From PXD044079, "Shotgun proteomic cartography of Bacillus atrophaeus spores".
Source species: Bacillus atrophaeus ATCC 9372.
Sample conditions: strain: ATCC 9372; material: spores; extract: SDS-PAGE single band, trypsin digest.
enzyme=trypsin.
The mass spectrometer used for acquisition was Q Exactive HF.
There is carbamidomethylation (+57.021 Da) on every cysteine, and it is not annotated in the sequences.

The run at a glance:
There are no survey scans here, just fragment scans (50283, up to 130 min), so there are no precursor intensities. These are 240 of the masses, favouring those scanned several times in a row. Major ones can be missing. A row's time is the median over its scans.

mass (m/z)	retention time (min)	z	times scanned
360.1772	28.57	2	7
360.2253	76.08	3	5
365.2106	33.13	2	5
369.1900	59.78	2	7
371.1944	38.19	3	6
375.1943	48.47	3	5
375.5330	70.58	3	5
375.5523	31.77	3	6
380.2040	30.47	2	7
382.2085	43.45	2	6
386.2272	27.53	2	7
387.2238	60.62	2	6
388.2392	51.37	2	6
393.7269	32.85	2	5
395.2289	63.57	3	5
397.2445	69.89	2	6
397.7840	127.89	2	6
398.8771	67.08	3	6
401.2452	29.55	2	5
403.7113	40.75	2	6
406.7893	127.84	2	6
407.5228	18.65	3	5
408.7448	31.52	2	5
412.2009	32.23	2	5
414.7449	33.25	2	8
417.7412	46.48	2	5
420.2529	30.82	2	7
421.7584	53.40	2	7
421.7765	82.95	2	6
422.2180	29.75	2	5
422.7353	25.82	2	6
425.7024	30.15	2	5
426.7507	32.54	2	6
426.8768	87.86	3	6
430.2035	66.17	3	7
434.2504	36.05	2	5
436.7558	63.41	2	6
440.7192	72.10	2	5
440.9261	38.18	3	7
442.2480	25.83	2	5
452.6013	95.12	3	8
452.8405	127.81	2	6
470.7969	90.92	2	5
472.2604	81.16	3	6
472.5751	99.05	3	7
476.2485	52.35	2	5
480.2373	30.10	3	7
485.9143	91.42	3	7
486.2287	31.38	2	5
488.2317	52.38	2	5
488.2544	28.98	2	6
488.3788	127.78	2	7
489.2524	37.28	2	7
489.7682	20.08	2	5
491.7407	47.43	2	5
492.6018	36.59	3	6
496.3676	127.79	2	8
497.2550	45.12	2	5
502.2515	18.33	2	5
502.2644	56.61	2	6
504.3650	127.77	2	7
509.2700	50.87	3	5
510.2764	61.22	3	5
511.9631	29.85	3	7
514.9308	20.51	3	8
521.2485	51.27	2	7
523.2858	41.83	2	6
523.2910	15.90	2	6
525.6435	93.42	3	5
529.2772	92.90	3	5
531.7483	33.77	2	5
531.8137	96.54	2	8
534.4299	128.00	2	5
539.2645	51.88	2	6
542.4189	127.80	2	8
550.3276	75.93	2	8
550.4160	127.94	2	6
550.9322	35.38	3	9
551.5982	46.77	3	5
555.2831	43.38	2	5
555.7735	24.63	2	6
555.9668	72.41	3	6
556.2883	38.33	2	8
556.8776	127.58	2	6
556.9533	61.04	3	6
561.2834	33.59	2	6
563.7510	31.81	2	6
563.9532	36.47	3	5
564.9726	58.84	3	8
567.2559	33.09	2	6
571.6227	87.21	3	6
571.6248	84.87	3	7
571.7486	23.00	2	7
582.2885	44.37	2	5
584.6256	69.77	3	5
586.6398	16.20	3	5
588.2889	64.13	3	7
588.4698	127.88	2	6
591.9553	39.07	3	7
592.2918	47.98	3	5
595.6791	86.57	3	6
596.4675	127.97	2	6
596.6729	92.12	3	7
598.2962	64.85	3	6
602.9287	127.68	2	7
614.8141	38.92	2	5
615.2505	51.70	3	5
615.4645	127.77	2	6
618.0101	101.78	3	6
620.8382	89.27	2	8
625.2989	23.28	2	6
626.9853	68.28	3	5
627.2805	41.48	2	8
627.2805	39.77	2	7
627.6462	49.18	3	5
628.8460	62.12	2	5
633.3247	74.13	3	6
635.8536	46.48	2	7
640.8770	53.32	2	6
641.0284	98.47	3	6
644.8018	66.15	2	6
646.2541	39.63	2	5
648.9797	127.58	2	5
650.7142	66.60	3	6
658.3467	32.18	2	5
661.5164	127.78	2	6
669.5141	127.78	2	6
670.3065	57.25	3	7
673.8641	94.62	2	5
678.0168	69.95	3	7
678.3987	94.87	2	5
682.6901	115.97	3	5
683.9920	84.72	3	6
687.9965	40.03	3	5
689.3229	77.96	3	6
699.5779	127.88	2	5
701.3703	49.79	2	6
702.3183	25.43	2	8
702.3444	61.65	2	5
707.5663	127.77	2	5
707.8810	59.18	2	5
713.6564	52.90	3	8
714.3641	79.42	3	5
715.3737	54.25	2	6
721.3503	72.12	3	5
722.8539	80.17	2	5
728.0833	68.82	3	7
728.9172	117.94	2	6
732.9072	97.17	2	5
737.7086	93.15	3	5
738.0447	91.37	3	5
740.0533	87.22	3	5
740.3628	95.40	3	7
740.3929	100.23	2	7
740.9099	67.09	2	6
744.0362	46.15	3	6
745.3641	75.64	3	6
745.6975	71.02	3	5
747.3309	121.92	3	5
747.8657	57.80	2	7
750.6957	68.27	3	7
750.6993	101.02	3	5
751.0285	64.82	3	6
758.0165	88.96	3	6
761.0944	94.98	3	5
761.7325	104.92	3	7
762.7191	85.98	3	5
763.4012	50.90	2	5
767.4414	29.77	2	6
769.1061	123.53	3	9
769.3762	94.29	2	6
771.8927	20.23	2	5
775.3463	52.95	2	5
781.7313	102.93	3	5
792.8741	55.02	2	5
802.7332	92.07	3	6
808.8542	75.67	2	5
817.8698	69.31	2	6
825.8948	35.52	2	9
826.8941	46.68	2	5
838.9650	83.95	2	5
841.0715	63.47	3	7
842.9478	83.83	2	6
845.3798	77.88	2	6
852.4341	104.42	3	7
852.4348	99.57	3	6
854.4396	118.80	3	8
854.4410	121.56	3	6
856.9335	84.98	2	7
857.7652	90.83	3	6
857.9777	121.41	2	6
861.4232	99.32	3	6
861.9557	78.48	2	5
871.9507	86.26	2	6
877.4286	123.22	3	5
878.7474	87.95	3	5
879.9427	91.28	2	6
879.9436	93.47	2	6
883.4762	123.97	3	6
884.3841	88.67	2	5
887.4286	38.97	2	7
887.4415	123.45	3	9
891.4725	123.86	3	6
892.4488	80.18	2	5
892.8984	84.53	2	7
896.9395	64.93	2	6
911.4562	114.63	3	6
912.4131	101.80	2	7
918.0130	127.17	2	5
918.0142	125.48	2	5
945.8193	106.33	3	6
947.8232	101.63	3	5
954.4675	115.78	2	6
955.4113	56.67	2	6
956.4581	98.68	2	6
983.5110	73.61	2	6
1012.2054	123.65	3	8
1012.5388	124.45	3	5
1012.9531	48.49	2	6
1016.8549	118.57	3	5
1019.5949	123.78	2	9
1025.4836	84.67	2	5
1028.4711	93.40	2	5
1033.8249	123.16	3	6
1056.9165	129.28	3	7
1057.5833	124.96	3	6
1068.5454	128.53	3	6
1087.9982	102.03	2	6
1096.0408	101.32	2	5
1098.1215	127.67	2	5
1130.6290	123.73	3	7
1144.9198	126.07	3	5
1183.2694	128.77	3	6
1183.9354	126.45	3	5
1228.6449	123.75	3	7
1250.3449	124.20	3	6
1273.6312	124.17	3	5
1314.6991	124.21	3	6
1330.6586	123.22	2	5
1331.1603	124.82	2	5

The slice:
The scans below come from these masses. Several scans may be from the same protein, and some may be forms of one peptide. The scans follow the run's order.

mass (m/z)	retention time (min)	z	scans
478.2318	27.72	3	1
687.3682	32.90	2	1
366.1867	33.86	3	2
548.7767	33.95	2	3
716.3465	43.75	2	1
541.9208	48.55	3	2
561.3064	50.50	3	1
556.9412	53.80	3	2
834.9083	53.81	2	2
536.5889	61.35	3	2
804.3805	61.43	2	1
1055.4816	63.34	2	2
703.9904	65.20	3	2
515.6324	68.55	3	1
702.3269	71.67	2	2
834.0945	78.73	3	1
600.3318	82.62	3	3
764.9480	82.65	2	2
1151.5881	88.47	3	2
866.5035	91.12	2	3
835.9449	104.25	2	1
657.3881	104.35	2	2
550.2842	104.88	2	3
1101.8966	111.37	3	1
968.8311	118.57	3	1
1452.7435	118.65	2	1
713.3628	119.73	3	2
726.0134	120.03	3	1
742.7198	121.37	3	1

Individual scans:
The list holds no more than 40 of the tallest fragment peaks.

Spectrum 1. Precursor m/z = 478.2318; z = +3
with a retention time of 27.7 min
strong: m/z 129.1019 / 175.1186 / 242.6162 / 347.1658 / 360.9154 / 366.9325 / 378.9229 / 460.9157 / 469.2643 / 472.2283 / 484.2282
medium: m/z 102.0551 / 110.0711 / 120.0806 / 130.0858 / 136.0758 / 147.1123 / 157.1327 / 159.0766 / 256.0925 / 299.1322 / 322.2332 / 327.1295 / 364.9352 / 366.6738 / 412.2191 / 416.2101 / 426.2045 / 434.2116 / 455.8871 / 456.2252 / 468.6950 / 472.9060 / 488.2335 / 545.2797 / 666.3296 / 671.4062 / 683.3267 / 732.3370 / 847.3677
Candidate: EGSAIKDTFHGDR 99%
From: UDP-glucose 6-dehydrogenase (BATR1942_16035, A0ABN3ZES7)
Peak annotations: 102.0551 is a1, 110.0711 is H immonium, 120.0806 is F immonium, 159.0766 is a2, 175.1186 is y1, 242.6162 is y4++, 256.0925 is b3-H2O, 327.1295 is b4-H2O, 347.1658 is y3, 366.6738 is y6++, 416.2101 is y11+++, 472.2283 is precursor-H2O+++, 484.2282 is y4, 488.2335 is y8++, 732.3370 is y6, 847.3677 is y7

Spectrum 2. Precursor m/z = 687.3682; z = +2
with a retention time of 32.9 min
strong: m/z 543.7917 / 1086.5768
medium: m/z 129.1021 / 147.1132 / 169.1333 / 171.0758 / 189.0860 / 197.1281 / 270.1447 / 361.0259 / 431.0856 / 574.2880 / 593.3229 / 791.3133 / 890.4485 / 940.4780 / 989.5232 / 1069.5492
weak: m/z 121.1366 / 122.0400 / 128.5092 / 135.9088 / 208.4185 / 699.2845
Candidate: STVPVGTNDDIKK 90%
From: UDP-glucose 6-dehydrogenase (BATR1942_16035, A0ABN3ZES7)
Peak annotations: 129.1021 is y1-H2O, 147.1132 is y1, 169.1333 is int. VP-CO, 171.0758 is b2-H2O, 189.0860 is b2, 197.1281 is int. VP, 270.1447 is b3-H2O, 543.7917 is y10++, 593.3229 is y11++, 890.4485 is y8, 989.5232 is y9, 1069.5492 is y10-NH3, 1086.5768 is y10

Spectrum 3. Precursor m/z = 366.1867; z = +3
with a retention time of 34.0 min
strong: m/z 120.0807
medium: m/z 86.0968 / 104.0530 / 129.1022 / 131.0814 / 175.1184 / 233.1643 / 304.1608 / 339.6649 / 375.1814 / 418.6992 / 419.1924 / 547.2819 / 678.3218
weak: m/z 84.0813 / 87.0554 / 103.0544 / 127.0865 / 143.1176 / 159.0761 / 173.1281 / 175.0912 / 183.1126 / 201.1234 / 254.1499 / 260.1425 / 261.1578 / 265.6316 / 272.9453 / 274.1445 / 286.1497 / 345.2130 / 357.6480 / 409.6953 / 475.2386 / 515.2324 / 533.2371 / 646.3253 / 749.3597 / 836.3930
Candidate: FISAMKDER 99%
From: 6-phosphogluconate dehydrogenase, decarboxylating (BATR1942_10240, A0ABN3ZBJ5)
Peak annotations: 84.0813 is K-NH3 immonium, 86.0968 is L/I immonium, 104.0530 is M immonium, 120.0807 is F immonium, 131.0814 is int. SA-CO, 159.0761 is int. SA, 173.1281 is int. IS-CO, 175.1184 is y1, 183.1126 is int. IS-H2O, 201.1234 is int. IS, 233.1643 is a2, 260.1425 is int. MK, 261.1578 is b2, 265.6316 is y4-NH3++, 274.1445 is y4++, 286.1497 is y2-H2O, 304.1608 is y2, 339.6649 is y5++, 375.1814 is y6++, 409.6953 is y7-H2O++, 418.6992 is y7++, 475.2386 is y8++, 547.2819 is y4, 678.3218 is y5, 749.3597 is y6, 836.3930 is y7

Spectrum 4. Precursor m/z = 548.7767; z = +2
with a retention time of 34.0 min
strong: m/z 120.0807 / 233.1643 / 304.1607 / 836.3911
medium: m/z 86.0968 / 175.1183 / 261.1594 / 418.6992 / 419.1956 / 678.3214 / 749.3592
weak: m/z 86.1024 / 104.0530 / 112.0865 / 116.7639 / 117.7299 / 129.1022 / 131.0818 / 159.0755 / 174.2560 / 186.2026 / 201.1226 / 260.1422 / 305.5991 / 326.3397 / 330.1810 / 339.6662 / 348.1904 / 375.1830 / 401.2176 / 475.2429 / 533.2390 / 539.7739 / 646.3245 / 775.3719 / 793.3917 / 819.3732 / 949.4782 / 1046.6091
Same neutral mass as scan 3, at another charge and at about the same time. The peaks in common include scan 3's y2, y5, y5++, y6, y6++, y7, y7++ and y8++.
Candidate: FISAMKDER 99%
From: 6-phosphogluconate dehydrogenase, decarboxylating (BATR1942_10240, A0ABN3ZBJ5)
Peak annotations: 86.0968 is L/I immonium, 104.0530 is M immonium, 112.0865 is R-NH3 immonium, 120.0807 is F immonium, 131.0818 is int. SA-CO, 159.0755 is int. SA, 175.1183 is y1, 201.1226 is int. IS, 233.1643 is a2, 260.1422 is int. MK, 261.1594 is b2, 304.1607 is y2, 330.1810 is b3-H2O, 339.6662 is y5++, 348.1904 is b3, 375.1830 is y6++, 401.2176 is b4-H2O, 418.6992 is y7++, 475.2429 is y8++, 539.7739 is precursor-H2O++, 678.3214 is y5, 749.3592 is y6, 775.3719 is b7-H2O, 793.3917 is b7, 836.3911 is y7, 949.4782 is y8

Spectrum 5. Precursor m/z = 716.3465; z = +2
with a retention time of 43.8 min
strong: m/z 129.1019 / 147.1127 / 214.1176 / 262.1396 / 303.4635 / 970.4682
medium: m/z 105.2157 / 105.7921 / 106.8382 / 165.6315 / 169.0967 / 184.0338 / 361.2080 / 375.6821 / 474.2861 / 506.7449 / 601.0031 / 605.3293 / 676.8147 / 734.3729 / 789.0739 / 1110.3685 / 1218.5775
Candidate: VNNNQQEMLVDK 99%
From: UDP-glucose 6-dehydrogenase (BATR1942_16035, A0ABN3ZES7)
Peak annotations: 129.1019 is y1-H2O, 147.1127 is y1, 214.1176 is b2, 262.1396 is y2, 361.2080 is y3, 474.2861 is y4, 605.3293 is y5, 734.3729 is y6, 1218.5775 is y10

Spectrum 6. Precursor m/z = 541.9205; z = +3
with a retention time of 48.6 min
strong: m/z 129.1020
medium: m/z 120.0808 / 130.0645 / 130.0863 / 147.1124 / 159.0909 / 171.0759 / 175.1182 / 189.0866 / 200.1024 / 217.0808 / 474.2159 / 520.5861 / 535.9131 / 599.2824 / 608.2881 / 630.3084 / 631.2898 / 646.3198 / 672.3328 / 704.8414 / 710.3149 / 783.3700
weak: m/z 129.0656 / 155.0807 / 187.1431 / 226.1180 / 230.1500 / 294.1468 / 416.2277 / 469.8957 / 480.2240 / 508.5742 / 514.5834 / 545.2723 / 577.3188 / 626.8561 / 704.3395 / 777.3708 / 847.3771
Candidate: TDKEGVFHTEWM(+15.99)K 99%
From: 6-phosphogluconate dehydrogenase, decarboxylating (BATR1942_10240, A0ABN3ZBJ5)
Peak annotations: 120.0808 is F immonium, 129.1020 is y1-H2O, 130.0863 is y1-NH3, 147.1124 is y1, 159.0909 is W immonium, 189.0866 is a2, 217.0808 is b2, 230.1500 is y2-CH4SO, 294.1468 is y2, 416.2277 is y3-CH4SO, 469.8957 is y11+++, 474.2159 is b4, 480.2240 is y3, 520.5861 is precursor-CH4SO+++, 535.9131 is precursor-H2O+++, 545.2723 is y4-CH4SO, 630.3084 is b6, 631.2898 is y10-H2O++, 646.3198 is y5-CH4SO, 672.3328 is y11-CH4SO++, 704.3395 is y11++, 704.8414 is y11++ isotope, 710.3149 is y5, 777.3708 is b7, 783.3700 is y6-CH4SO, 847.3771 is y6

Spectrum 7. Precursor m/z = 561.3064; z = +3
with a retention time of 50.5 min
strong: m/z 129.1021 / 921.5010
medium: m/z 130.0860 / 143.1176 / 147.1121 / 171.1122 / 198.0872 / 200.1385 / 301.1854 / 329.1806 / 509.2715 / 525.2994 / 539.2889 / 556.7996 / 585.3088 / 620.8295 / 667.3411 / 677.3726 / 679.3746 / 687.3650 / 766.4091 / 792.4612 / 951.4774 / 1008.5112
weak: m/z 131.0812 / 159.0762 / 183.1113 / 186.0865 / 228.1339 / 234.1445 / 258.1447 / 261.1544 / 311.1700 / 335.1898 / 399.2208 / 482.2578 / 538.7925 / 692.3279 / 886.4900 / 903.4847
Candidate: ASGLLAGPEAKPVTENK 99%
From: 6-phosphogluconate dehydrogenase, decarboxylating (BATR1942_10240, A0ABN3ZBJ5)
Peak annotations: 129.1021 is y1-H2O, 130.0860 is y1-NH3, 131.0812 is y2++, 147.1121 is y1, 159.0762 is b2, 198.0872 is b3-H2O, 258.1447 is int. SGL, 261.1544 is y2, 301.1854 is a4, 311.1700 is b4-H2O, 329.1806 is b4, 556.7996 is y10++, 585.3088 is y11++, 620.8295 is y12++, 677.3726 is y13++, 687.3650 is y6, 886.4900 is y8

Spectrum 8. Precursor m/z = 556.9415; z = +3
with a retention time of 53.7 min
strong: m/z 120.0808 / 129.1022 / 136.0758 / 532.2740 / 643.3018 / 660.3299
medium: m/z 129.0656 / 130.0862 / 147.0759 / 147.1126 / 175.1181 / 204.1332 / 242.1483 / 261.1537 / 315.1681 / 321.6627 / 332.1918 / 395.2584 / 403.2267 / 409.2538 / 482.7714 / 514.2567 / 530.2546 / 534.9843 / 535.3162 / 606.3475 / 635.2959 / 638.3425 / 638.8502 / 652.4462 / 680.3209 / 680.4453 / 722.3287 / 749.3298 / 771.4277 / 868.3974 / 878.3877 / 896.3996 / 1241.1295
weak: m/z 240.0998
Candidate: SSSKTEEFLQEAQGK 99%
From: 6-phosphogluconate dehydrogenase, decarboxylating (BATR1942_10240, A0ABN3ZBJ5)
Peak annotations: 120.0808 is F immonium, 129.1022 is y1-H2O, 130.0862 is y1-NH3, 147.0759 is a2, 147.1126 is y1, 204.1332 is y2, 242.1483 is int. LQ, 315.1681 is y3-NH3, 321.6627 is y6-H2O++, 332.1918 is y3, 403.2267 is y4, 514.2567 is y5-H2O, 532.2740 is y5, 643.3018 is y6-NH3, 660.3299 is y6, 749.3298 is b7, 868.3974 is a8, 878.3877 is b8-H2O, 896.3996 is b8

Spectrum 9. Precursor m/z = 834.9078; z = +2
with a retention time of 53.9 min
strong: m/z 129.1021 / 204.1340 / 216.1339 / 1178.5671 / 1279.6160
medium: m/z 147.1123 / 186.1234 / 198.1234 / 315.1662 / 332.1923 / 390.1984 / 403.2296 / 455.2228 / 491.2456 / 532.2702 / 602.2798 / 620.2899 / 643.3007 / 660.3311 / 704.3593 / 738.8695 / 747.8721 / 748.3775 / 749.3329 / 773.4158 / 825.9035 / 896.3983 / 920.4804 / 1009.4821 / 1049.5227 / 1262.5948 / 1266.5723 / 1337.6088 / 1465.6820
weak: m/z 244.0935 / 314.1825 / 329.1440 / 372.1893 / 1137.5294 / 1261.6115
Same neutral mass as scan 8, at another charge and at about the same time. Shared peaks include scan 8's b7, b8, y1, y2, y3, y4, y5 and y6.
Candidate: SSSKTEEFLQEAQGK 99%
From: 6-phosphogluconate dehydrogenase, decarboxylating (BATR1942_10240, A0ABN3ZBJ5)
Peak annotations: 129.1021 is y1-H2O, 147.1123 is y1, 186.1234 is y2-H2O, 198.1234 is int. SK-H2O, 204.1340 is y2, 216.1339 is int. SK, 244.0935 is b3-H2O, 314.1825 is y3-H2O, 315.1662 is y3-NH3, 329.1440 is int. QEA, 332.1923 is y3, 372.1893 is b4-H2O, 390.1984 is b4, 403.2296 is y4, 491.2456 is b5, 532.2702 is y5, 602.2798 is b6-H2O, 620.2899 is b6, 643.3007 is y6-NH3, 660.3311 is y6, 704.3593 is y12++, 738.8695 is y13-H2O++, 747.8721 is y13++, 748.3775 is y13++ isotope, 749.3329 is b7, 773.4158 is y7, 825.9035 is precursor-H2O++, 896.3983 is b8, 920.4804 is y8, 1009.4821 is b9, 1049.5227 is y9, 1137.5294 is b10, 1178.5671 is y10, 1261.6115 is y11-H2O, 1262.5948 is y11-NH3, 1266.5723 is b11, 1279.6160 is y11, 1337.6088 is b12, 1465.6820 is b13

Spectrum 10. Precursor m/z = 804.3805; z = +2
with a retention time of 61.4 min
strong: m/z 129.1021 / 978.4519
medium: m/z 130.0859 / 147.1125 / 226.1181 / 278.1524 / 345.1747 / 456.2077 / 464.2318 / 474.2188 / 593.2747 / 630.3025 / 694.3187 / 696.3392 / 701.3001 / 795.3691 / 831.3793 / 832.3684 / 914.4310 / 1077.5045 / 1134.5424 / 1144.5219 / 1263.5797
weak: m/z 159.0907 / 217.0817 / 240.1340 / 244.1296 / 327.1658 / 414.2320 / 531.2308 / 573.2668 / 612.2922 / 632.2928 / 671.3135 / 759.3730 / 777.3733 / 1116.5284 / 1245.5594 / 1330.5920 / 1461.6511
Against scan 6, this peptide measures about 15.99 Da lighter. Recurring here: that scan's b2, b4, b6, b7 and y1. Moved by the same mass, divided by the ion's charge: scan 6's y2 to 278.1524, y3 to 464.2318, y5 to 694.3187, y6 to 831.3793, y11++ to 696.3392.
Candidate: TDKEGVFHTEWMK 99%
From: 6-phosphogluconate dehydrogenase, decarboxylating (BATR1942_10240, A0ABN3ZBJ5)
Peak annotations: 129.1021 is y1-H2O, 130.0859 is y1-NH3, 147.1125 is y1, 159.0907 is W immonium, 217.0817 is b2, 244.1296 is int. DK, 278.1524 is y2, 327.1658 is b3-H2O, 345.1747 is b3, 414.2320 is int. KEGV, 456.2077 is b4-H2O, 464.2318 is y3, 474.2188 is b4, 531.2308 is b5, 593.2747 is y4, 612.2922 is b6-H2O, 630.3025 is b6, 632.2928 is y10++, 694.3187 is y5, 696.3392 is y11++, 759.3730 is b7-H2O, 777.3733 is b7, 795.3691 is precursor-H2O++, 831.3793 is y6, 914.4310 is b8, 978.4519 is y7, 1077.5045 is y8, 1116.5284 is y9-H2O, 1134.5424 is y9, 1144.5219 is b10, 1245.5594 is y10-H2O, 1263.5797 is y10, 1330.5920 is b11, 1461.6511 is b12

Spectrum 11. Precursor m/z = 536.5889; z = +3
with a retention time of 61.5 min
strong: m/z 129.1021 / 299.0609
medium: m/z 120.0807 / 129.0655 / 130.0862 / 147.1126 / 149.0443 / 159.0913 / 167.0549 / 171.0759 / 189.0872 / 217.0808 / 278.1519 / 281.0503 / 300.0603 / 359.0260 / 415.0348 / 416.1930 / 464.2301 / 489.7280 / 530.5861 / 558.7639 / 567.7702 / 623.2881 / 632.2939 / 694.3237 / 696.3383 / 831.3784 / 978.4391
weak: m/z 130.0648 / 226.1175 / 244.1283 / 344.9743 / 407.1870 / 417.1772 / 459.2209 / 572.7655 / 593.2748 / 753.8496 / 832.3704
The same neutral mass as scan 10, at another charge and at about the same time. The peaks in common include that scan's y2, y3, y4, y5, y6, y7, y10++ and y11++.
Candidate: TDKEGVFHTEWMK 99%
From: 6-phosphogluconate dehydrogenase, decarboxylating (BATR1942_10240, A0ABN3ZBJ5)
Peak annotations: 120.0807 is F immonium, 129.1021 is y1-H2O, 130.0862 is y1-NH3, 147.1126 is y1, 159.0913 is W immonium, 189.0872 is a2, 217.0808 is b2, 244.1283 is int. DK, 278.1519 is y2, 407.1870 is y6-H2O++, 416.1930 is y6++, 417.1772 is int. TEW, 464.2301 is y3, 489.7280 is y7++, 530.5861 is precursor-H2O+++, 558.7639 is y9-H2O++, 567.7702 is y9++, 572.7655 is b10++, 593.2748 is y4, 623.2881 is y10-H2O++, 632.2939 is y10++, 694.3237 is y5, 696.3383 is y11++, 753.8496 is y12++, 831.3784 is y6, 978.4391 is y7

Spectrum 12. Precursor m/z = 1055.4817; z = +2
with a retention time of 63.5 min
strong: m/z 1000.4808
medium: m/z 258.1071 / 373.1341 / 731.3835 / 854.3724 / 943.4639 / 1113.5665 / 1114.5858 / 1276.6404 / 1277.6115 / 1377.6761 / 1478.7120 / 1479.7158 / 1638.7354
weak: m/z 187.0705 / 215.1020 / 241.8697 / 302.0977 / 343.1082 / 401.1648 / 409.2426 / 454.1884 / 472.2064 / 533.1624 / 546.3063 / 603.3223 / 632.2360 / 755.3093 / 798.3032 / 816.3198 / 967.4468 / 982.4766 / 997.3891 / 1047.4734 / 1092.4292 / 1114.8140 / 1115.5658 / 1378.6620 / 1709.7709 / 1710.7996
Candidate: VDGEACTTYIGPDGAGHYVK 99%
From: 6-phosphogluconate dehydrogenase, decarboxylating (BATR1942_10240, A0ABN3ZBJ5)
Peak annotations: 187.0705 is int. GE, 215.1020 is b2, 258.1071 is int. GEA, 302.0977 is int. DGE, 373.1341 is int. DGEA, 401.1648 is b4, 409.2426 is y3, 454.1884 is b5-H2O, 472.2064 is b5, 546.3063 is y4, 603.3223 is y5, 632.2360 is b6, 731.3835 is y7, 816.3198 is b8-H2O, 943.4639 is y9, 982.4766 is y10-H2O, 997.3891 is b9, 1000.4808 is y10, 1113.5665 is y11, 1276.6404 is y12, 1377.6761 is y13, 1478.7120 is y14, 1479.7158 is y14 isotope, 1638.7354 is y15, 1709.7709 is y16

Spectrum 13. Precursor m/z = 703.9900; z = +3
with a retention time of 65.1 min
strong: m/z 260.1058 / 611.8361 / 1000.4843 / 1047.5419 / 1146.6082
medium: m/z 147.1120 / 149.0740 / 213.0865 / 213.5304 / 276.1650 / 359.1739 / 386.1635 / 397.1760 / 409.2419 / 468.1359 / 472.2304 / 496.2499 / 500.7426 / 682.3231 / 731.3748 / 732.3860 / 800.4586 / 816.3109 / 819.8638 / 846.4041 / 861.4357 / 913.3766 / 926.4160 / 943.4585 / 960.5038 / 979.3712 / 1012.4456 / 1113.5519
The same neutral mass as scan 12, in a different charge state, but 2 min later. Shared peaks include that scan's y3, y7, y9, y10 and y11.
Candidate: VDGEACTTYIGPDGAGHYVK 90%
From: 6-phosphogluconate dehydrogenase, decarboxylating (BATR1942_10240, A0ABN3ZBJ5)
Peak annotations: 147.1120 is y1, 409.2419 is y3, 472.2304 is y9++, 500.7426 is y10++, 731.3748 is y7, 816.3109 is b8-H2O, 846.4041 is y8, 943.4585 is y9, 979.3712 is b9-H2O, 1000.4843 is y10, 1113.5519 is y11

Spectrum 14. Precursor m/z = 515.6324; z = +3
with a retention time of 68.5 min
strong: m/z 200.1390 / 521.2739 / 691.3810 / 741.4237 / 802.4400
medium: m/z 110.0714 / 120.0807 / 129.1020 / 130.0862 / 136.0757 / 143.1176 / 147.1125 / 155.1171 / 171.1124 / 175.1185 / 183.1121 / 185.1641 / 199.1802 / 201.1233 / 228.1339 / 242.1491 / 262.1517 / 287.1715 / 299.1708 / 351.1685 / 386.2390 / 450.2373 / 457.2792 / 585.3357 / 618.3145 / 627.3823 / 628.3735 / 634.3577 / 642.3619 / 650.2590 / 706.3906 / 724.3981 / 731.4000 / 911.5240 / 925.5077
Candidate: SKQQIGVIGLAVM(+15.99)GK 99%
From: 6-phosphogluconate dehydrogenase, decarboxylating (BATR1942_10240, A0ABN3ZBJ5)
Peak annotations: 129.1020 is y1-H2O, 130.0862 is y1-NH3, 147.1125 is y1, 242.1491 is int. GLA, 287.1715 is y3-CH4SO, 299.1708 is int. QIG, 351.1685 is y3, 386.2390 is y4-CH4SO, 450.2373 is y4, 457.2792 is y5-CH4SO, 521.2739 is y5, 585.3357 is b5, 627.3823 is y7-CH4SO, 634.3577 is y6, 642.3619 is b6, 691.3810 is y7, 724.3981 is b7-NH3, 741.4237 is b7, 911.5240 is b9

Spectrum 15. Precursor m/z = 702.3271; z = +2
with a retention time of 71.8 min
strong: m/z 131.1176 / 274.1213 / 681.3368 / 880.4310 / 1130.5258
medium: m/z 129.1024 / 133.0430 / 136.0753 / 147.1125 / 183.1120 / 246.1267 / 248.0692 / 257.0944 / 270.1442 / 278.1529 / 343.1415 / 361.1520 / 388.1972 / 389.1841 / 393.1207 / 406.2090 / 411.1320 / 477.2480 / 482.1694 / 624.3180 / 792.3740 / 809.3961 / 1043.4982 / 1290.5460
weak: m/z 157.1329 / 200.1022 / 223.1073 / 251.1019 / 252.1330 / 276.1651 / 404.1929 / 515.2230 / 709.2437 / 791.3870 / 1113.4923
Candidate: ICSYAQGFAQMK 99%
From: 6-phosphogluconate dehydrogenase, decarboxylating (BATR1942_10240, A0ABN3ZBJ5)
Peak annotations: 129.1024 is y1-H2O, 133.0430 is C(cam) immonium, 136.0753 is Y immonium, 147.1125 is y1, 200.1022 is int. AQ, 223.1073 is int. SY-CO, 246.1267 is a2, 248.0692 is int. CS, 251.1019 is int. SY, 274.1213 is b2, 278.1529 is y2, 343.1415 is b3-H2O, 361.1520 is b3, 388.1972 is y3-H2O, 389.1841 is y3-NH3, 393.1207 is int. CSY-H2O, 404.1929 is int. AQGF, 406.2090 is y3, 411.1320 is int. CSY, 477.2480 is y4, 482.1694 is int. CSYA, 624.3180 is y5, 681.3368 is y6, 792.3740 is y7-NH3, 809.3961 is y7, 880.4310 is y8, 1043.4982 is y9, 1113.4923 is y10-NH3, 1130.5258 is y10, 1290.5460 is y11

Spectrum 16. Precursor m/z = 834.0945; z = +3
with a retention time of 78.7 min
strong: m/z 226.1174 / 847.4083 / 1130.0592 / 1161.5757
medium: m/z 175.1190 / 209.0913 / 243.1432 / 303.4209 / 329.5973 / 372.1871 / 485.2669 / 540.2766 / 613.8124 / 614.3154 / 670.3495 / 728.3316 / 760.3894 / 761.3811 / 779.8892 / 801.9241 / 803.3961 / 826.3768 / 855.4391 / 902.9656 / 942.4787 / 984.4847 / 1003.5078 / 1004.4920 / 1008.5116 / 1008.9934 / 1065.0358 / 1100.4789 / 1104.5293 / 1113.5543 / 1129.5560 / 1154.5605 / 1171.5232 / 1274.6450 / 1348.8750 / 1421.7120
Candidate: NKELAESGIHFIGTGVSGGEEGALK 90%
From: 6-phosphogluconate dehydrogenase, decarboxylating (BATR1942_10240, A0ABN3ZBJ5)
Peak annotations: 226.1174 is b2-NH3, 243.1432 is b2, 372.1871 is b3, 485.2669 is b4, 540.2766 is b10++, 613.8124 is b11++, 614.3154 is b11++ isotope, 670.3495 is b12++, 760.3894 is y8, 779.8892 is y16++, 847.4083 is y9, 942.4787 is b9, 1003.5078 is y11, 1008.5116 is y21++, 1065.0358 is y22++, 1104.5293 is y12, 1129.5560 is y23++, 1130.0592 is y23++ isotope, 1161.5757 is y13, 1274.6450 is y14, 1421.7120 is y15

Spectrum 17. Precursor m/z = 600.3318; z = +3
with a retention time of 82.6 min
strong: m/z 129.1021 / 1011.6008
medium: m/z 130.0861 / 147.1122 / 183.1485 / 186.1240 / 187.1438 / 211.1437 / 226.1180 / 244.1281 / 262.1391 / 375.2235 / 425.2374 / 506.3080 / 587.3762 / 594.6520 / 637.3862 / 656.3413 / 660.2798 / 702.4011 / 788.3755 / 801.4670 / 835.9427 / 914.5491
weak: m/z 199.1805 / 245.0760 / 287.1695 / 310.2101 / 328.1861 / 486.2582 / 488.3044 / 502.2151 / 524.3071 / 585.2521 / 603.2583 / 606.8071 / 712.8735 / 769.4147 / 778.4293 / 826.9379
Candidate: KDEETGKPLVDVILDK 99%
From: 6-phosphogluconate dehydrogenase, decarboxylating (BATR1942_10240, A0ABN3ZBJ5)
Peak annotations: 129.1021 is y1-H2O, 130.0861 is y1-NH3, 147.1122 is y1, 183.1485 is int. PL-CO, 186.1240 is int. GK, 211.1437 is int. PL, 226.1180 is b2-H2O, 244.1281 is b2, 245.0760 is int. DE, 262.1391 is y2, 287.1695 is int. TGK, 310.2101 is int. PLV, 328.1861 is int. LVD, 375.2235 is y3, 425.2374 is int. PLVD, 488.3044 is y4, 502.2151 is b4, 506.3080 is y9++, 524.3071 is int. PLVDV, 585.2521 is b5-H2O, 587.3762 is y5, 594.6520 is precursor-NH3+++, 603.2583 is b5, 606.8071 is b11++, 637.3862 is int. PLVDVI, 656.3413 is b12++, 660.2798 is b6, 702.4011 is y6, 778.4293 is y14++, 788.3755 is b7, 801.4670 is y7, 826.9379 is b15++, 835.9427 is y15++, 914.5491 is y8, 1011.6008 is y9

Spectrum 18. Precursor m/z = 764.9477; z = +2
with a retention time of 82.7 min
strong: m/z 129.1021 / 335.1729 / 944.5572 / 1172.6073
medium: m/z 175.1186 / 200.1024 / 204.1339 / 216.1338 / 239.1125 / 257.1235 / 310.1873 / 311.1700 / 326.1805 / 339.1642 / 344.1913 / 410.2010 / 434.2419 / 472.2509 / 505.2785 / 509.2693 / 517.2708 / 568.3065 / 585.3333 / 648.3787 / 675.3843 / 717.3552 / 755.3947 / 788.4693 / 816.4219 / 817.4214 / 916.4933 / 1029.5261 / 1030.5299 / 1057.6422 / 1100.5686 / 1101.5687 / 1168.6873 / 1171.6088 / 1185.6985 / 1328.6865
Against scan 14, this peptide measures about 15.99 Da lighter. Shared peaks include scan 14's b5. Moved by the same mass: scan 14's y3 to 335.1729, y4 to 434.2419, y5 to 505.2785, y7 to 675.3843.
Candidate: SKQQIGVIGLAVMGK 99%
From: 6-phosphogluconate dehydrogenase, decarboxylating (BATR1942_10240, A0ABN3ZBJ5)
Peak annotations: 129.1021 is y1-H2O, 204.1339 is y2, 216.1338 is b2, 326.1805 is b3-H2O, 335.1729 is y3, 344.1913 is b3, 434.2419 is y4, 472.2509 is b4, 505.2785 is y5, 568.3065 is b5-NH3, 585.3333 is b5, 675.3843 is y7, 788.4693 is y8, 944.5572 is y10, 1057.6422 is y11, 1185.6985 is y12
Probable second peptide in the scan: QAGVAANVVAEINDR (2+), giving 175.1186 is y1, 200.1024 is b2, 257.1235 is b3, 517.2708 is y4, 717.3552 is y6, 816.4219 is y7, 1029.5261 is y9, 1100.5686 is y10, 1171.6088 is y11

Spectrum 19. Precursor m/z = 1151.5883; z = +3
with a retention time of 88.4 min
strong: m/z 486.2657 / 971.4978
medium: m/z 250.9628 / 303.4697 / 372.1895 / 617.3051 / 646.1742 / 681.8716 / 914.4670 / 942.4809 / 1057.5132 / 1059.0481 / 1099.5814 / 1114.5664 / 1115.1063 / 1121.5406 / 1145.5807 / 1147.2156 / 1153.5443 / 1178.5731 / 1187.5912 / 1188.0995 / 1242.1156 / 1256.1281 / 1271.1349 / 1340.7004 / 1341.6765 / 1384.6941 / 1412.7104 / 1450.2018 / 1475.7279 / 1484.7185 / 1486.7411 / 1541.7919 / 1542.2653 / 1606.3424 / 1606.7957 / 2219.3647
Compared with scan 16, the neutral mass is about 952.48 Da heavier. The peaks in common include scan 16's b3 and b9. Moved by the same mass, divided by the ion's charge: scan 16's y16++ to 1256.1281 (y26++ here).
Candidate: NKELAESGIHFIGTGVSGGEEGALKGPSIMPGGQK 90%
From: 6-phosphogluconate dehydrogenase, decarboxylating (BATR1942_10240, A0ABN3ZBJ5)
Peak annotations: 372.1895 is b3, 486.2657 is y5, 617.3051 is y6, 914.4670 is y9, 942.4809 is b9, 971.4978 is y10, 1057.5132 is y23++, 1099.5814 is y11, 1145.5807 is precursor-H2O+++, 1178.5731 is y25-H2O++, 1187.5912 is y25++, 1188.0995 is y25++ isotope, 1256.1281 is y26++, 1340.7004 is y14, 1384.6941 is y29++, 1475.7279 is b30-NH3++, 1484.7185 is y31++

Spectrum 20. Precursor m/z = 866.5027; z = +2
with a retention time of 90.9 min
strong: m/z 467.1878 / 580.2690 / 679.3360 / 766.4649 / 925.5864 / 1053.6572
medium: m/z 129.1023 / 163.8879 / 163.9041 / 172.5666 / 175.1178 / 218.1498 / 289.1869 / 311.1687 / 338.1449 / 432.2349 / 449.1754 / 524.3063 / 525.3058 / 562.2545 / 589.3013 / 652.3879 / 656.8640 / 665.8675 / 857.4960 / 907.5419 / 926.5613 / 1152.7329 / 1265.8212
Candidate: EAHELVKPILEAIAAK 99%
From: 6-phosphogluconate dehydrogenase, decarboxylating (BATR1942_10240, A0ABN3ZBJ5)
Peak annotations: 129.1023 is y1-H2O, 218.1498 is y2, 289.1869 is y3, 338.1449 is b3, 449.1754 is b4-H2O, 467.1878 is b4, 524.3063 is int. PILEA, 562.2545 is b5-H2O, 580.2690 is b5, 656.8640 is b12-H2O++, 665.8675 is b12++, 679.3360 is b6, 766.4649 is y14++, 857.4960 is precursor-H2O++, 925.5864 is y9, 1053.6572 is y10, 1152.7329 is y11, 1265.8212 is y12

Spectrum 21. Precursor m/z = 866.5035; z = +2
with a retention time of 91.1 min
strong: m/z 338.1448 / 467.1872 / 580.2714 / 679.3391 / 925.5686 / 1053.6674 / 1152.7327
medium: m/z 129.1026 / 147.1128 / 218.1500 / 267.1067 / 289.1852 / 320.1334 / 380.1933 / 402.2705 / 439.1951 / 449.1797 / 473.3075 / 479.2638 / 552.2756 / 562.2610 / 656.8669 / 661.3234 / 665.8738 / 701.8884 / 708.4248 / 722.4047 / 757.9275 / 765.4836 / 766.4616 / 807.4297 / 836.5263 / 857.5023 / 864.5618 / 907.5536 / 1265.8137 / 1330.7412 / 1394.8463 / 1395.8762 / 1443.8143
The same precursor as scan 20 and at about the same time. Recurring here: scan 20's b12++, y2, y3, y9, y10, y11, y12 and y14++.
Candidate: EAHELVKPILEAIAAK 99%
From: 6-phosphogluconate dehydrogenase, decarboxylating (BATR1942_10240, A0ABN3ZBJ5)
Peak annotations: 129.1026 is y1-H2O, 147.1128 is y1, 218.1500 is y2, 267.1067 is int. HE, 289.1852 is y3, 320.1334 is b3-H2O, 338.1448 is b3, 380.1933 is int. HEL, 402.2705 is y4, 439.1951 is a4, 449.1797 is b4-H2O, 467.1872 is b4, 473.3075 is y5, 479.2638 is int. HELV, 552.2756 is a5, 562.2610 is b5-H2O, 580.2714 is b5, 656.8669 is b12-H2O++, 661.3234 is b6-H2O, 665.8738 is b12++, 679.3391 is b6, 722.4047 is b13++, 757.9275 is b14++, 766.4616 is y14++, 807.4297 is b7, 857.5023 is precursor-H2O++, 907.5536 is y9-H2O, 925.5686 is y9, 1053.6674 is y10, 1152.7327 is y11, 1265.8137 is y12, 1330.7412 is b12, 1394.8463 is y13, 1443.8143 is b13

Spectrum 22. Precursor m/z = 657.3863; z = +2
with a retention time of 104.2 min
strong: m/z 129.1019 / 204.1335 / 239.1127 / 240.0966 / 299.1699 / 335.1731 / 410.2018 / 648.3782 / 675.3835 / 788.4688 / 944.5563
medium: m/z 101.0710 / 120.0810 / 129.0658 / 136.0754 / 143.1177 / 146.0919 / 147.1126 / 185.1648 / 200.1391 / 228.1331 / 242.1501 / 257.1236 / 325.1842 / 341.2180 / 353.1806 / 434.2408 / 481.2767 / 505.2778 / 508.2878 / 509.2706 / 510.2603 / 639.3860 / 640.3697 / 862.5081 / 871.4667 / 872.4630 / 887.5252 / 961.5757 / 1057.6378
Against scan 18, this peptide measures about 215.12 Da lighter. The peaks in common include that scan's y2, y3, y4, y5, y7, y8, y10 and y11. Shifted by that mass: that scan's b4 to 257.1236 (b2 here).
Candidate: QQIGVIGLAVMGK 99%
From: 6-phosphogluconate dehydrogenase, decarboxylating (BATR1942_10240, A0ABN3ZBJ5)
Peak annotations: 101.0710 is a1, 129.1019 is y1-H2O, 147.1126 is y1, 204.1335 is y2, 239.1127 is b2-H2O, 240.0966 is b2-NH3, 242.1501 is int. QI, 257.1236 is b2, 299.1699 is int. QIG, 335.1731 is y3, 341.2180 is int. GLAV, 353.1806 is b3-NH3, 410.2018 is b4-NH3, 434.2408 is y4, 505.2778 is y5, 508.2878 is b5-H2O, 509.2706 is b5-NH3, 639.3860 is b6, 648.3782 is precursor-H2O++, 675.3835 is y7, 788.4688 is y8, 862.5081 is b9-H2O, 944.5563 is y10, 961.5757 is b10-H2O, 1057.6378 is y11

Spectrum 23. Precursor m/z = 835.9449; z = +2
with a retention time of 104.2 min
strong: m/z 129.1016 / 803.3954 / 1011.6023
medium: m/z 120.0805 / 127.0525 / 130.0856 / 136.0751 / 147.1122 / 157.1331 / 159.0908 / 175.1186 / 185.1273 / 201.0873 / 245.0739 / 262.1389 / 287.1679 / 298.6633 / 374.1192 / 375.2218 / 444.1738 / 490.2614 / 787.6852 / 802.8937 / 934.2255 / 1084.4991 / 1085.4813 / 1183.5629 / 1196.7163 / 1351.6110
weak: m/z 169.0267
Relative to scan 17, this peptide measures about 128.10 Da lighter. Recurring here: scan 17's y1, y2, y3 and y9. Shifted by that mass: scan 17's b4 to 374.1192 (b3 here).
Candidate: DEETGKPLVDVILDK 99%
From: 6-phosphogluconate dehydrogenase, decarboxylating (BATR1942_10240, A0ABN3ZBJ5)
Peak annotations: 129.1016 is y1-H2O, 130.0856 is y1-NH3, 147.1122 is y1, 245.0739 is b2, 262.1389 is y2, 287.1679 is int. TGK, 374.1192 is b3, 375.2218 is y3, 1011.6023 is y9, 1084.4991 is b10, 1183.5629 is b11, 1196.7163 is y11

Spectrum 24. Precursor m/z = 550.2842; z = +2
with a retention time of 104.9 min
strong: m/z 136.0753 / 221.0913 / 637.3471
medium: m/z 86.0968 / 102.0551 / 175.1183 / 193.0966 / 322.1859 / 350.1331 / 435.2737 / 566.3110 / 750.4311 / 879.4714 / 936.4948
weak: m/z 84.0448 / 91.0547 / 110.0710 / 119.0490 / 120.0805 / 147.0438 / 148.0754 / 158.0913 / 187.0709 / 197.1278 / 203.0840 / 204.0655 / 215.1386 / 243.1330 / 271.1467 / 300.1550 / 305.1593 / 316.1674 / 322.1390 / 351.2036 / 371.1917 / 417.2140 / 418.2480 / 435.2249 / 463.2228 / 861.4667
Candidate: YGEIAMIFR 99%
From: 6-phosphogluconate dehydrogenase, decarboxylating (BATR1942_10240, A0ABN3ZBJ5)
Peak annotations: 84.0448 is E-H2O immonium, 86.0968 is L/I immonium, 102.0551 is E immonium, 120.0805 is F immonium, 136.0753 is Y immonium, 158.0913 is y1-NH3, 175.1183 is y1, 187.0709 is int. GE, 193.0966 is a2, 203.0840 is b2-H2O, 215.1386 is int. EI-CO, 221.0913 is b2, 243.1330 is int. EI, 300.1550 is int. GEI, 305.1593 is y2-NH3, 316.1674 is int. IAM, 322.1390 is a3, 322.1859 is y2, 350.1331 is b3, 371.1917 is int. GEIA, 418.2480 is y3-NH3, 435.2737 is y3, 566.3110 is y4, 637.3471 is y5, 750.4311 is y6, 861.4667 is y7-H2O, 879.4714 is y7, 936.4948 is y8

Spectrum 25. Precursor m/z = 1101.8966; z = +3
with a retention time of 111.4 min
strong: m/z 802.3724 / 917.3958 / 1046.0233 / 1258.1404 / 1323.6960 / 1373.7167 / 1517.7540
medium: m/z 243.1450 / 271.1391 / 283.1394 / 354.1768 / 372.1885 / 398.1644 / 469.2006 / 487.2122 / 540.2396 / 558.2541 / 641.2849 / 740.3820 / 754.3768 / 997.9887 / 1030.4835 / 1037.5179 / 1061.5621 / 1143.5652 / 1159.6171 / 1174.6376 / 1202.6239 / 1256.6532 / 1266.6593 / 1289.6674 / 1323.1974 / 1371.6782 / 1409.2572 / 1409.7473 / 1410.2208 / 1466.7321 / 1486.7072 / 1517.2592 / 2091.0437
Candidate: AGAATDATIQSLLPHLEKDDILIDGGNTYYK 99%
From: 6-phosphogluconate dehydrogenase, decarboxylating (BATR1942_10240, A0ABN3ZBJ5)
Peak annotations: 243.1450 is a4, 271.1391 is b4, 354.1768 is b5-H2O, 372.1885 is b5, 469.2006 is b6-H2O, 487.2122 is b6, 540.2396 is b7-H2O, 558.2541 is b7, 641.2849 is b8-H2O, 754.3768 is b9-H2O, 802.3724 is y7, 917.3958 is y8, 1030.4835 is y9, 1037.5179 is y18-NH3++, 1046.0233 is y18++, 1143.5652 is y10, 1202.6239 is y21++, 1256.6532 is y11, 1258.1404 is y22-NH3++, 1266.6593 is y22++, 1323.1974 is y23++, 1323.6960 is y23++ isotope, 1371.6782 is y12, 1373.7167 is y24++, 1409.2572 is y25++, 1409.7473 is y25++ isotope, 1466.7321 is y26++, 1486.7072 is y13, 1517.2592 is y27++, 1517.7540 is y27++ isotope, 2091.0437 is y18

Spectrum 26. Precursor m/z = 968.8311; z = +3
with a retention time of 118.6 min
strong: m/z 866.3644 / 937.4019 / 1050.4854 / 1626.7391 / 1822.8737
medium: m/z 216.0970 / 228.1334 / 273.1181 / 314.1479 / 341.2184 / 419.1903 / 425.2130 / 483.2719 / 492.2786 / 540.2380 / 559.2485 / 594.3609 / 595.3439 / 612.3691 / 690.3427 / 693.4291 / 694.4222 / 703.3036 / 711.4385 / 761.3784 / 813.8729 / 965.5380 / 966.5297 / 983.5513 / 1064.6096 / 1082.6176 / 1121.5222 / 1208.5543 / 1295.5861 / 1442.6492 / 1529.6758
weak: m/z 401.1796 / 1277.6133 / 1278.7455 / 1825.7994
Candidate: QVISLAVSQGVPVPSFSSALAYYDSYR 99%
From: 6-phosphogluconate dehydrogenase, decarboxylating (BATR1942_10240, A0ABN3ZBJ5)
Peak annotations: 216.0970 is int. SQ, 228.1334 is b2, 273.1181 is int. SQG, 341.2184 is b3, 419.1903 is int. PSFS, 425.2130 is y3, 540.2380 is y4, 594.3609 is b6-H2O, 595.3439 is b6-NH3, 612.3691 is b6, 693.4291 is b7-H2O, 703.3036 is y5, 711.4385 is b7, 813.8729 is y14++, 866.3644 is y6, 937.4019 is y7, 965.5380 is b10-H2O, 966.5297 is b10-NH3, 983.5513 is b10, 1050.4854 is y8, 1064.6096 is b11-H2O, 1082.6176 is b11, 1121.5222 is y9, 1208.5543 is y10, 1278.7455 is b13, 1295.5861 is y11, 1442.6492 is y12, 1529.6758 is y13, 1626.7391 is y14, 1822.8737 is y16

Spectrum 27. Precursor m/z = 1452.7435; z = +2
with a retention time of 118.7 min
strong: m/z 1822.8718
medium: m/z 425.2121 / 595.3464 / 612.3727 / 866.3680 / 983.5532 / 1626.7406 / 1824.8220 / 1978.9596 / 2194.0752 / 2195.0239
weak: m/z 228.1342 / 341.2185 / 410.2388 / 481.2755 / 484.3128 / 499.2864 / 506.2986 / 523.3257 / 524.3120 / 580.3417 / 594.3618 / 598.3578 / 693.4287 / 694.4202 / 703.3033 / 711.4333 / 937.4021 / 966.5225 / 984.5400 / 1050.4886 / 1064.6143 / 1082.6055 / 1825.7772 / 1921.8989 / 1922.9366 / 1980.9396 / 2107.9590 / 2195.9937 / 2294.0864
Same neutral mass as scan 26, at another charge and at about the same time. Shared peaks include scan 26's b11, y3, y5, y6, y7, y8, y14 and y16.
Candidate: QVISLAVSQGVPVPSFSSALAYYDSYR 99%
From: 6-phosphogluconate dehydrogenase, decarboxylating (BATR1942_10240, A0ABN3ZBJ5)
Peak annotations: 228.1342 is b2, 341.2185 is b3, 410.2388 is b4-H2O, 425.2121 is y3, 523.3257 is b5-H2O, 524.3120 is b5-NH3, 594.3618 is b6-H2O, 595.3464 is b6-NH3, 612.3727 is b6, 693.4287 is b7-H2O, 694.4202 is b7-NH3, 703.3033 is y5, 711.4333 is b7, 866.3680 is y6, 937.4021 is y7, 966.5225 is b10-NH3, 983.5532 is b10, 1050.4886 is y8, 1064.6143 is b11-H2O, 1082.6055 is b11, 1626.7406 is y14, 1822.8718 is y16, 1978.9596 is y18, 2194.0752 is y20

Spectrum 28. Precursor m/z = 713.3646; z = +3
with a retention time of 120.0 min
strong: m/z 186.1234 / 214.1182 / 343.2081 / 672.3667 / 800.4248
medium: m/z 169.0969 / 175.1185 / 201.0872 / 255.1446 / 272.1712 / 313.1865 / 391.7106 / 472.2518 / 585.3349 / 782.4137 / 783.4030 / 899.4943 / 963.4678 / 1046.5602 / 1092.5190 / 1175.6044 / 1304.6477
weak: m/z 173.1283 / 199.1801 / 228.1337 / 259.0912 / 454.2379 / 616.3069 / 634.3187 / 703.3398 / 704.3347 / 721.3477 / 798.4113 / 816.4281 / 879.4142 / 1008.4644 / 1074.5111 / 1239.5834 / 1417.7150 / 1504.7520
Candidate: NVVGTYSIEEFVQSLEAPR 99%
From: 6-phosphogluconate dehydrogenase, decarboxylating (BATR1942_10240, A0ABN3ZBJ5)
Peak annotations: 169.0969 is int. AP, 175.1185 is y1, 186.1234 is a2, 201.0872 is int. EA, 214.1182 is b2, 228.1337 is int. VQ, 255.1446 is y2-NH3, 259.0912 is int. EE, 272.1712 is y2, 313.1865 is b3, 343.2081 is y3, 391.7106 is y7-H2O++, 454.2379 is y4-H2O, 472.2518 is y4, 585.3349 is y5, 616.3069 is b6-H2O, 634.3187 is b6, 672.3667 is y6, 703.3398 is b7-H2O, 721.3477 is b7, 782.4137 is y7-H2O, 783.4030 is y7-NH3, 800.4248 is y7, 816.4281 is b8-H2O, 899.4943 is y8, 963.4678 is b9, 1046.5602 is y9, 1074.5111 is b10-H2O, 1092.5190 is b10, 1175.6044 is y10, 1239.5834 is b11, 1304.6477 is y11, 1504.7520 is y13

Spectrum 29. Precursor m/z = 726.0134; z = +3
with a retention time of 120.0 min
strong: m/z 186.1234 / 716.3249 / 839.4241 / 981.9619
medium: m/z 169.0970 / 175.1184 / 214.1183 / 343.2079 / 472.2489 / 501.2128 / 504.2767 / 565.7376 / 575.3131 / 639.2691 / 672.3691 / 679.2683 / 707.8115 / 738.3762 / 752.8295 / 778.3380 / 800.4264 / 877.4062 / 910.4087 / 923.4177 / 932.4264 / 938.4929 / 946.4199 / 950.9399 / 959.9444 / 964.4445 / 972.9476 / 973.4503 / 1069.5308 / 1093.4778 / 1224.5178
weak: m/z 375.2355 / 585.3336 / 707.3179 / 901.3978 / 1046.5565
Against scan 28, this peptide measures about 37.95 Da heavier. The peaks in common include scan 28's b2, y1, y3, y4, y5, y6, y7 and y9.
Candidate: NVVGTYSIEEFVQSLEAPR, carrying a calcium ion in place of two protons (+37.947 Da) at an undetermined site 90%
From: 6-phosphogluconate dehydrogenase, decarboxylating (BATR1942_10240, A0ABN3ZBJ5)
Peak annotations: 175.1184 is y1, 186.1234 is a2, 214.1183 is b2, 343.2079 is y3, 472.2489 is y4, 585.3336 is y5, 672.3691 is y6, 800.4264 is y7, 923.4177 is y16-H2O++, 932.4264 is y16++, 972.9476 is y17-H2O++, 973.4503 is y17-NH3++, 981.9619 is y17++, 1046.5565 is y9

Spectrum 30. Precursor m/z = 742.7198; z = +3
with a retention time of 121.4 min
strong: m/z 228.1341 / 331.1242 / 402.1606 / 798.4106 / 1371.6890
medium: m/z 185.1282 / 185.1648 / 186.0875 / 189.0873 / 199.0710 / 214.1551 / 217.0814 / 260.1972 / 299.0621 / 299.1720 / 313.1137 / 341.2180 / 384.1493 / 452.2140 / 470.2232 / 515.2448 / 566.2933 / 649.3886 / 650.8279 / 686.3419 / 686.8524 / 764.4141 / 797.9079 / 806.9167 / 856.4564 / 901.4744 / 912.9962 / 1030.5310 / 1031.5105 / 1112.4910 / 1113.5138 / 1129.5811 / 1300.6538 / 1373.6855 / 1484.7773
Candidate: DTNALVQIAGNVEHDFEILK 99%
From: UDP-glucose 6-dehydrogenase (BATR1942_16035, A0ABN3ZES7)
Peak annotations: 185.1282 is int. AL, 186.0875 is int. NA, 189.0873 is a2, 199.0710 is b2-H2O, 217.0814 is b2, 228.1341 is int. VQ, 260.1972 is y2, 299.1720 is int. NAL, 313.1137 is b3-H2O, 331.1242 is b3, 341.2180 is int. LVQ, 384.1493 is b4-H2O, 402.1606 is b4, 515.2448 is b5, 649.3886 is y5, 650.8279 is y11++, 686.3419 is y12++, 764.4141 is y6, 797.9079 is y14-H2O++, 798.4106 is y14-NH3++, 806.9167 is y14++, 856.4564 is y15++, 901.4744 is y7, 912.9962 is y16++, 1030.5310 is y8, 1031.5105 is b19-H2O++, 1129.5811 is y9, 1300.6538 is y11, 1371.6890 is y12, 1484.7773 is y13

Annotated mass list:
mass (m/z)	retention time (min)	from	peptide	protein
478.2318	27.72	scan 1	EGSAIKDTFHGDR	UDP-glucose 6-dehydrogenase (A0ABN3ZES7)
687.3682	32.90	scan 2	STVPVGTNDDIKK	UDP-glucose 6-dehydrogenase (A0ABN3ZES7)
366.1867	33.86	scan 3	FISAMKDER	6-phosphogluconate dehydrogenase, decarboxylating (A0ABN3ZBJ5)
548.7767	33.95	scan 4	FISAMKDER	6-phosphogluconate dehydrogenase, decarboxylating (A0ABN3ZBJ5)
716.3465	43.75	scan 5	VNNNQQEMLVDK	UDP-glucose 6-dehydrogenase (A0ABN3ZES7)
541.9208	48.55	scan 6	TDKEGVFHTEWM(+15.99)K	6-phosphogluconate dehydrogenase, decarboxylating (A0ABN3ZBJ5)
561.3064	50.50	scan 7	ASGLLAGPEAKPVTENK	6-phosphogluconate dehydrogenase, decarboxylating (A0ABN3ZBJ5)
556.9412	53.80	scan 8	SSSKTEEFLQEAQGK	6-phosphogluconate dehydrogenase, decarboxylating (A0ABN3ZBJ5)
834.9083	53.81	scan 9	SSSKTEEFLQEAQGK	6-phosphogluconate dehydrogenase, decarboxylating (A0ABN3ZBJ5)
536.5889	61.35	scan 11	TDKEGVFHTEWMK	6-phosphogluconate dehydrogenase, decarboxylating (A0ABN3ZBJ5)
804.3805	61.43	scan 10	TDKEGVFHTEWMK	6-phosphogluconate dehydrogenase, decarboxylating (A0ABN3ZBJ5)
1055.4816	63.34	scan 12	VDGEACTTYIGPDGAGHYVK	6-phosphogluconate dehydrogenase, decarboxylating (A0ABN3ZBJ5)
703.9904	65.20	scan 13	VDGEACTTYIGPDGAGHYVK	6-phosphogluconate dehydrogenase, decarboxylating (A0ABN3ZBJ5)
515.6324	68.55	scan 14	SKQQIGVIGLAVM(+15.99)GK	6-phosphogluconate dehydrogenase, decarboxylating (A0ABN3ZBJ5)
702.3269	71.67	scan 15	ICSYAQGFAQMK	6-phosphogluconate dehydrogenase, decarboxylating (A0ABN3ZBJ5)
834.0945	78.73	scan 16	NKELAESGIHFIGTGVSGGEEGALK	6-phosphogluconate dehydrogenase, decarboxylating (A0ABN3ZBJ5)
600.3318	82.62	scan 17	KDEETGKPLVDVILDK	6-phosphogluconate dehydrogenase, decarboxylating (A0ABN3ZBJ5)
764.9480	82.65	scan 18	SKQQIGVIGLAVMGK	6-phosphogluconate dehydrogenase, decarboxylating (A0ABN3ZBJ5)
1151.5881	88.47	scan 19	NKELAESGIHFIGTGVSGGEEGALKGPSIMPGGQK	6-phosphogluconate dehydrogenase, decarboxylating (A0ABN3ZBJ5)
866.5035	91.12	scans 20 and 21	EAHELVKPILEAIAAK	6-phosphogluconate dehydrogenase, decarboxylating (A0ABN3ZBJ5)
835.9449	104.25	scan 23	DEETGKPLVDVILDK	6-phosphogluconate dehydrogenase, decarboxylating (A0ABN3ZBJ5)
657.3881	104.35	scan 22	QQIGVIGLAVMGK	6-phosphogluconate dehydrogenase, decarboxylating (A0ABN3ZBJ5)
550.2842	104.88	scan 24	YGEIAMIFR	6-phosphogluconate dehydrogenase, decarboxylating (A0ABN3ZBJ5)
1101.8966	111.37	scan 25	AGAATDATIQSLLPHLEKDDILIDGGNTYYK	6-phosphogluconate dehydrogenase, decarboxylating (A0ABN3ZBJ5)
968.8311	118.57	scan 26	QVISLAVSQGVPVPSFSSALAYYDSYR	6-phosphogluconate dehydrogenase, decarboxylating (A0ABN3ZBJ5)
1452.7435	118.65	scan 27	QVISLAVSQGVPVPSFSSALAYYDSYR	6-phosphogluconate dehydrogenase, decarboxylating (A0ABN3ZBJ5)
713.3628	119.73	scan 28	NVVGTYSIEEFVQSLEAPR	6-phosphogluconate dehydrogenase, decarboxylating (A0ABN3ZBJ5)
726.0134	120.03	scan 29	NVVGTYSIEEFVQSLEAPR + a calcium ion in place of two protons (+37.947 Da) (site open)	6-phosphogluconate dehydrogenase, decarboxylating (A0ABN3ZBJ5)
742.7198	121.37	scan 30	DTNALVQIAGNVEHDFEILK	UDP-glucose 6-dehydrogenase (A0ABN3ZES7)

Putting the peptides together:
- Scans 1, 2, 5 and 30: 4 peptides of UDP-glucose 6-dehydrogenase (BATR1942_16035, A0ABN3ZES7). These scans cover residues 120-132, 155-167, 264-283 and 288-299 of its 438 residues.
- Scans 3, 4, 6, 7, 8, 9, 10, 11, 12, 13, 14, 15, 16, 17, 18, 19, 20, 21, 22, 23, 24, 25, 26, 27, 28 and 29: 17 peptides of 6-phosphogluconate dehydrogenase, decarboxylating (BATR1942_10240, A0ABN3ZBJ5). These scans cover residues 2-16, 35-68, 76-106, 112-182, 241-256, 288-296, 299-315, 331-342, 354-362, 407-433 and 457-469 of its 469 residues.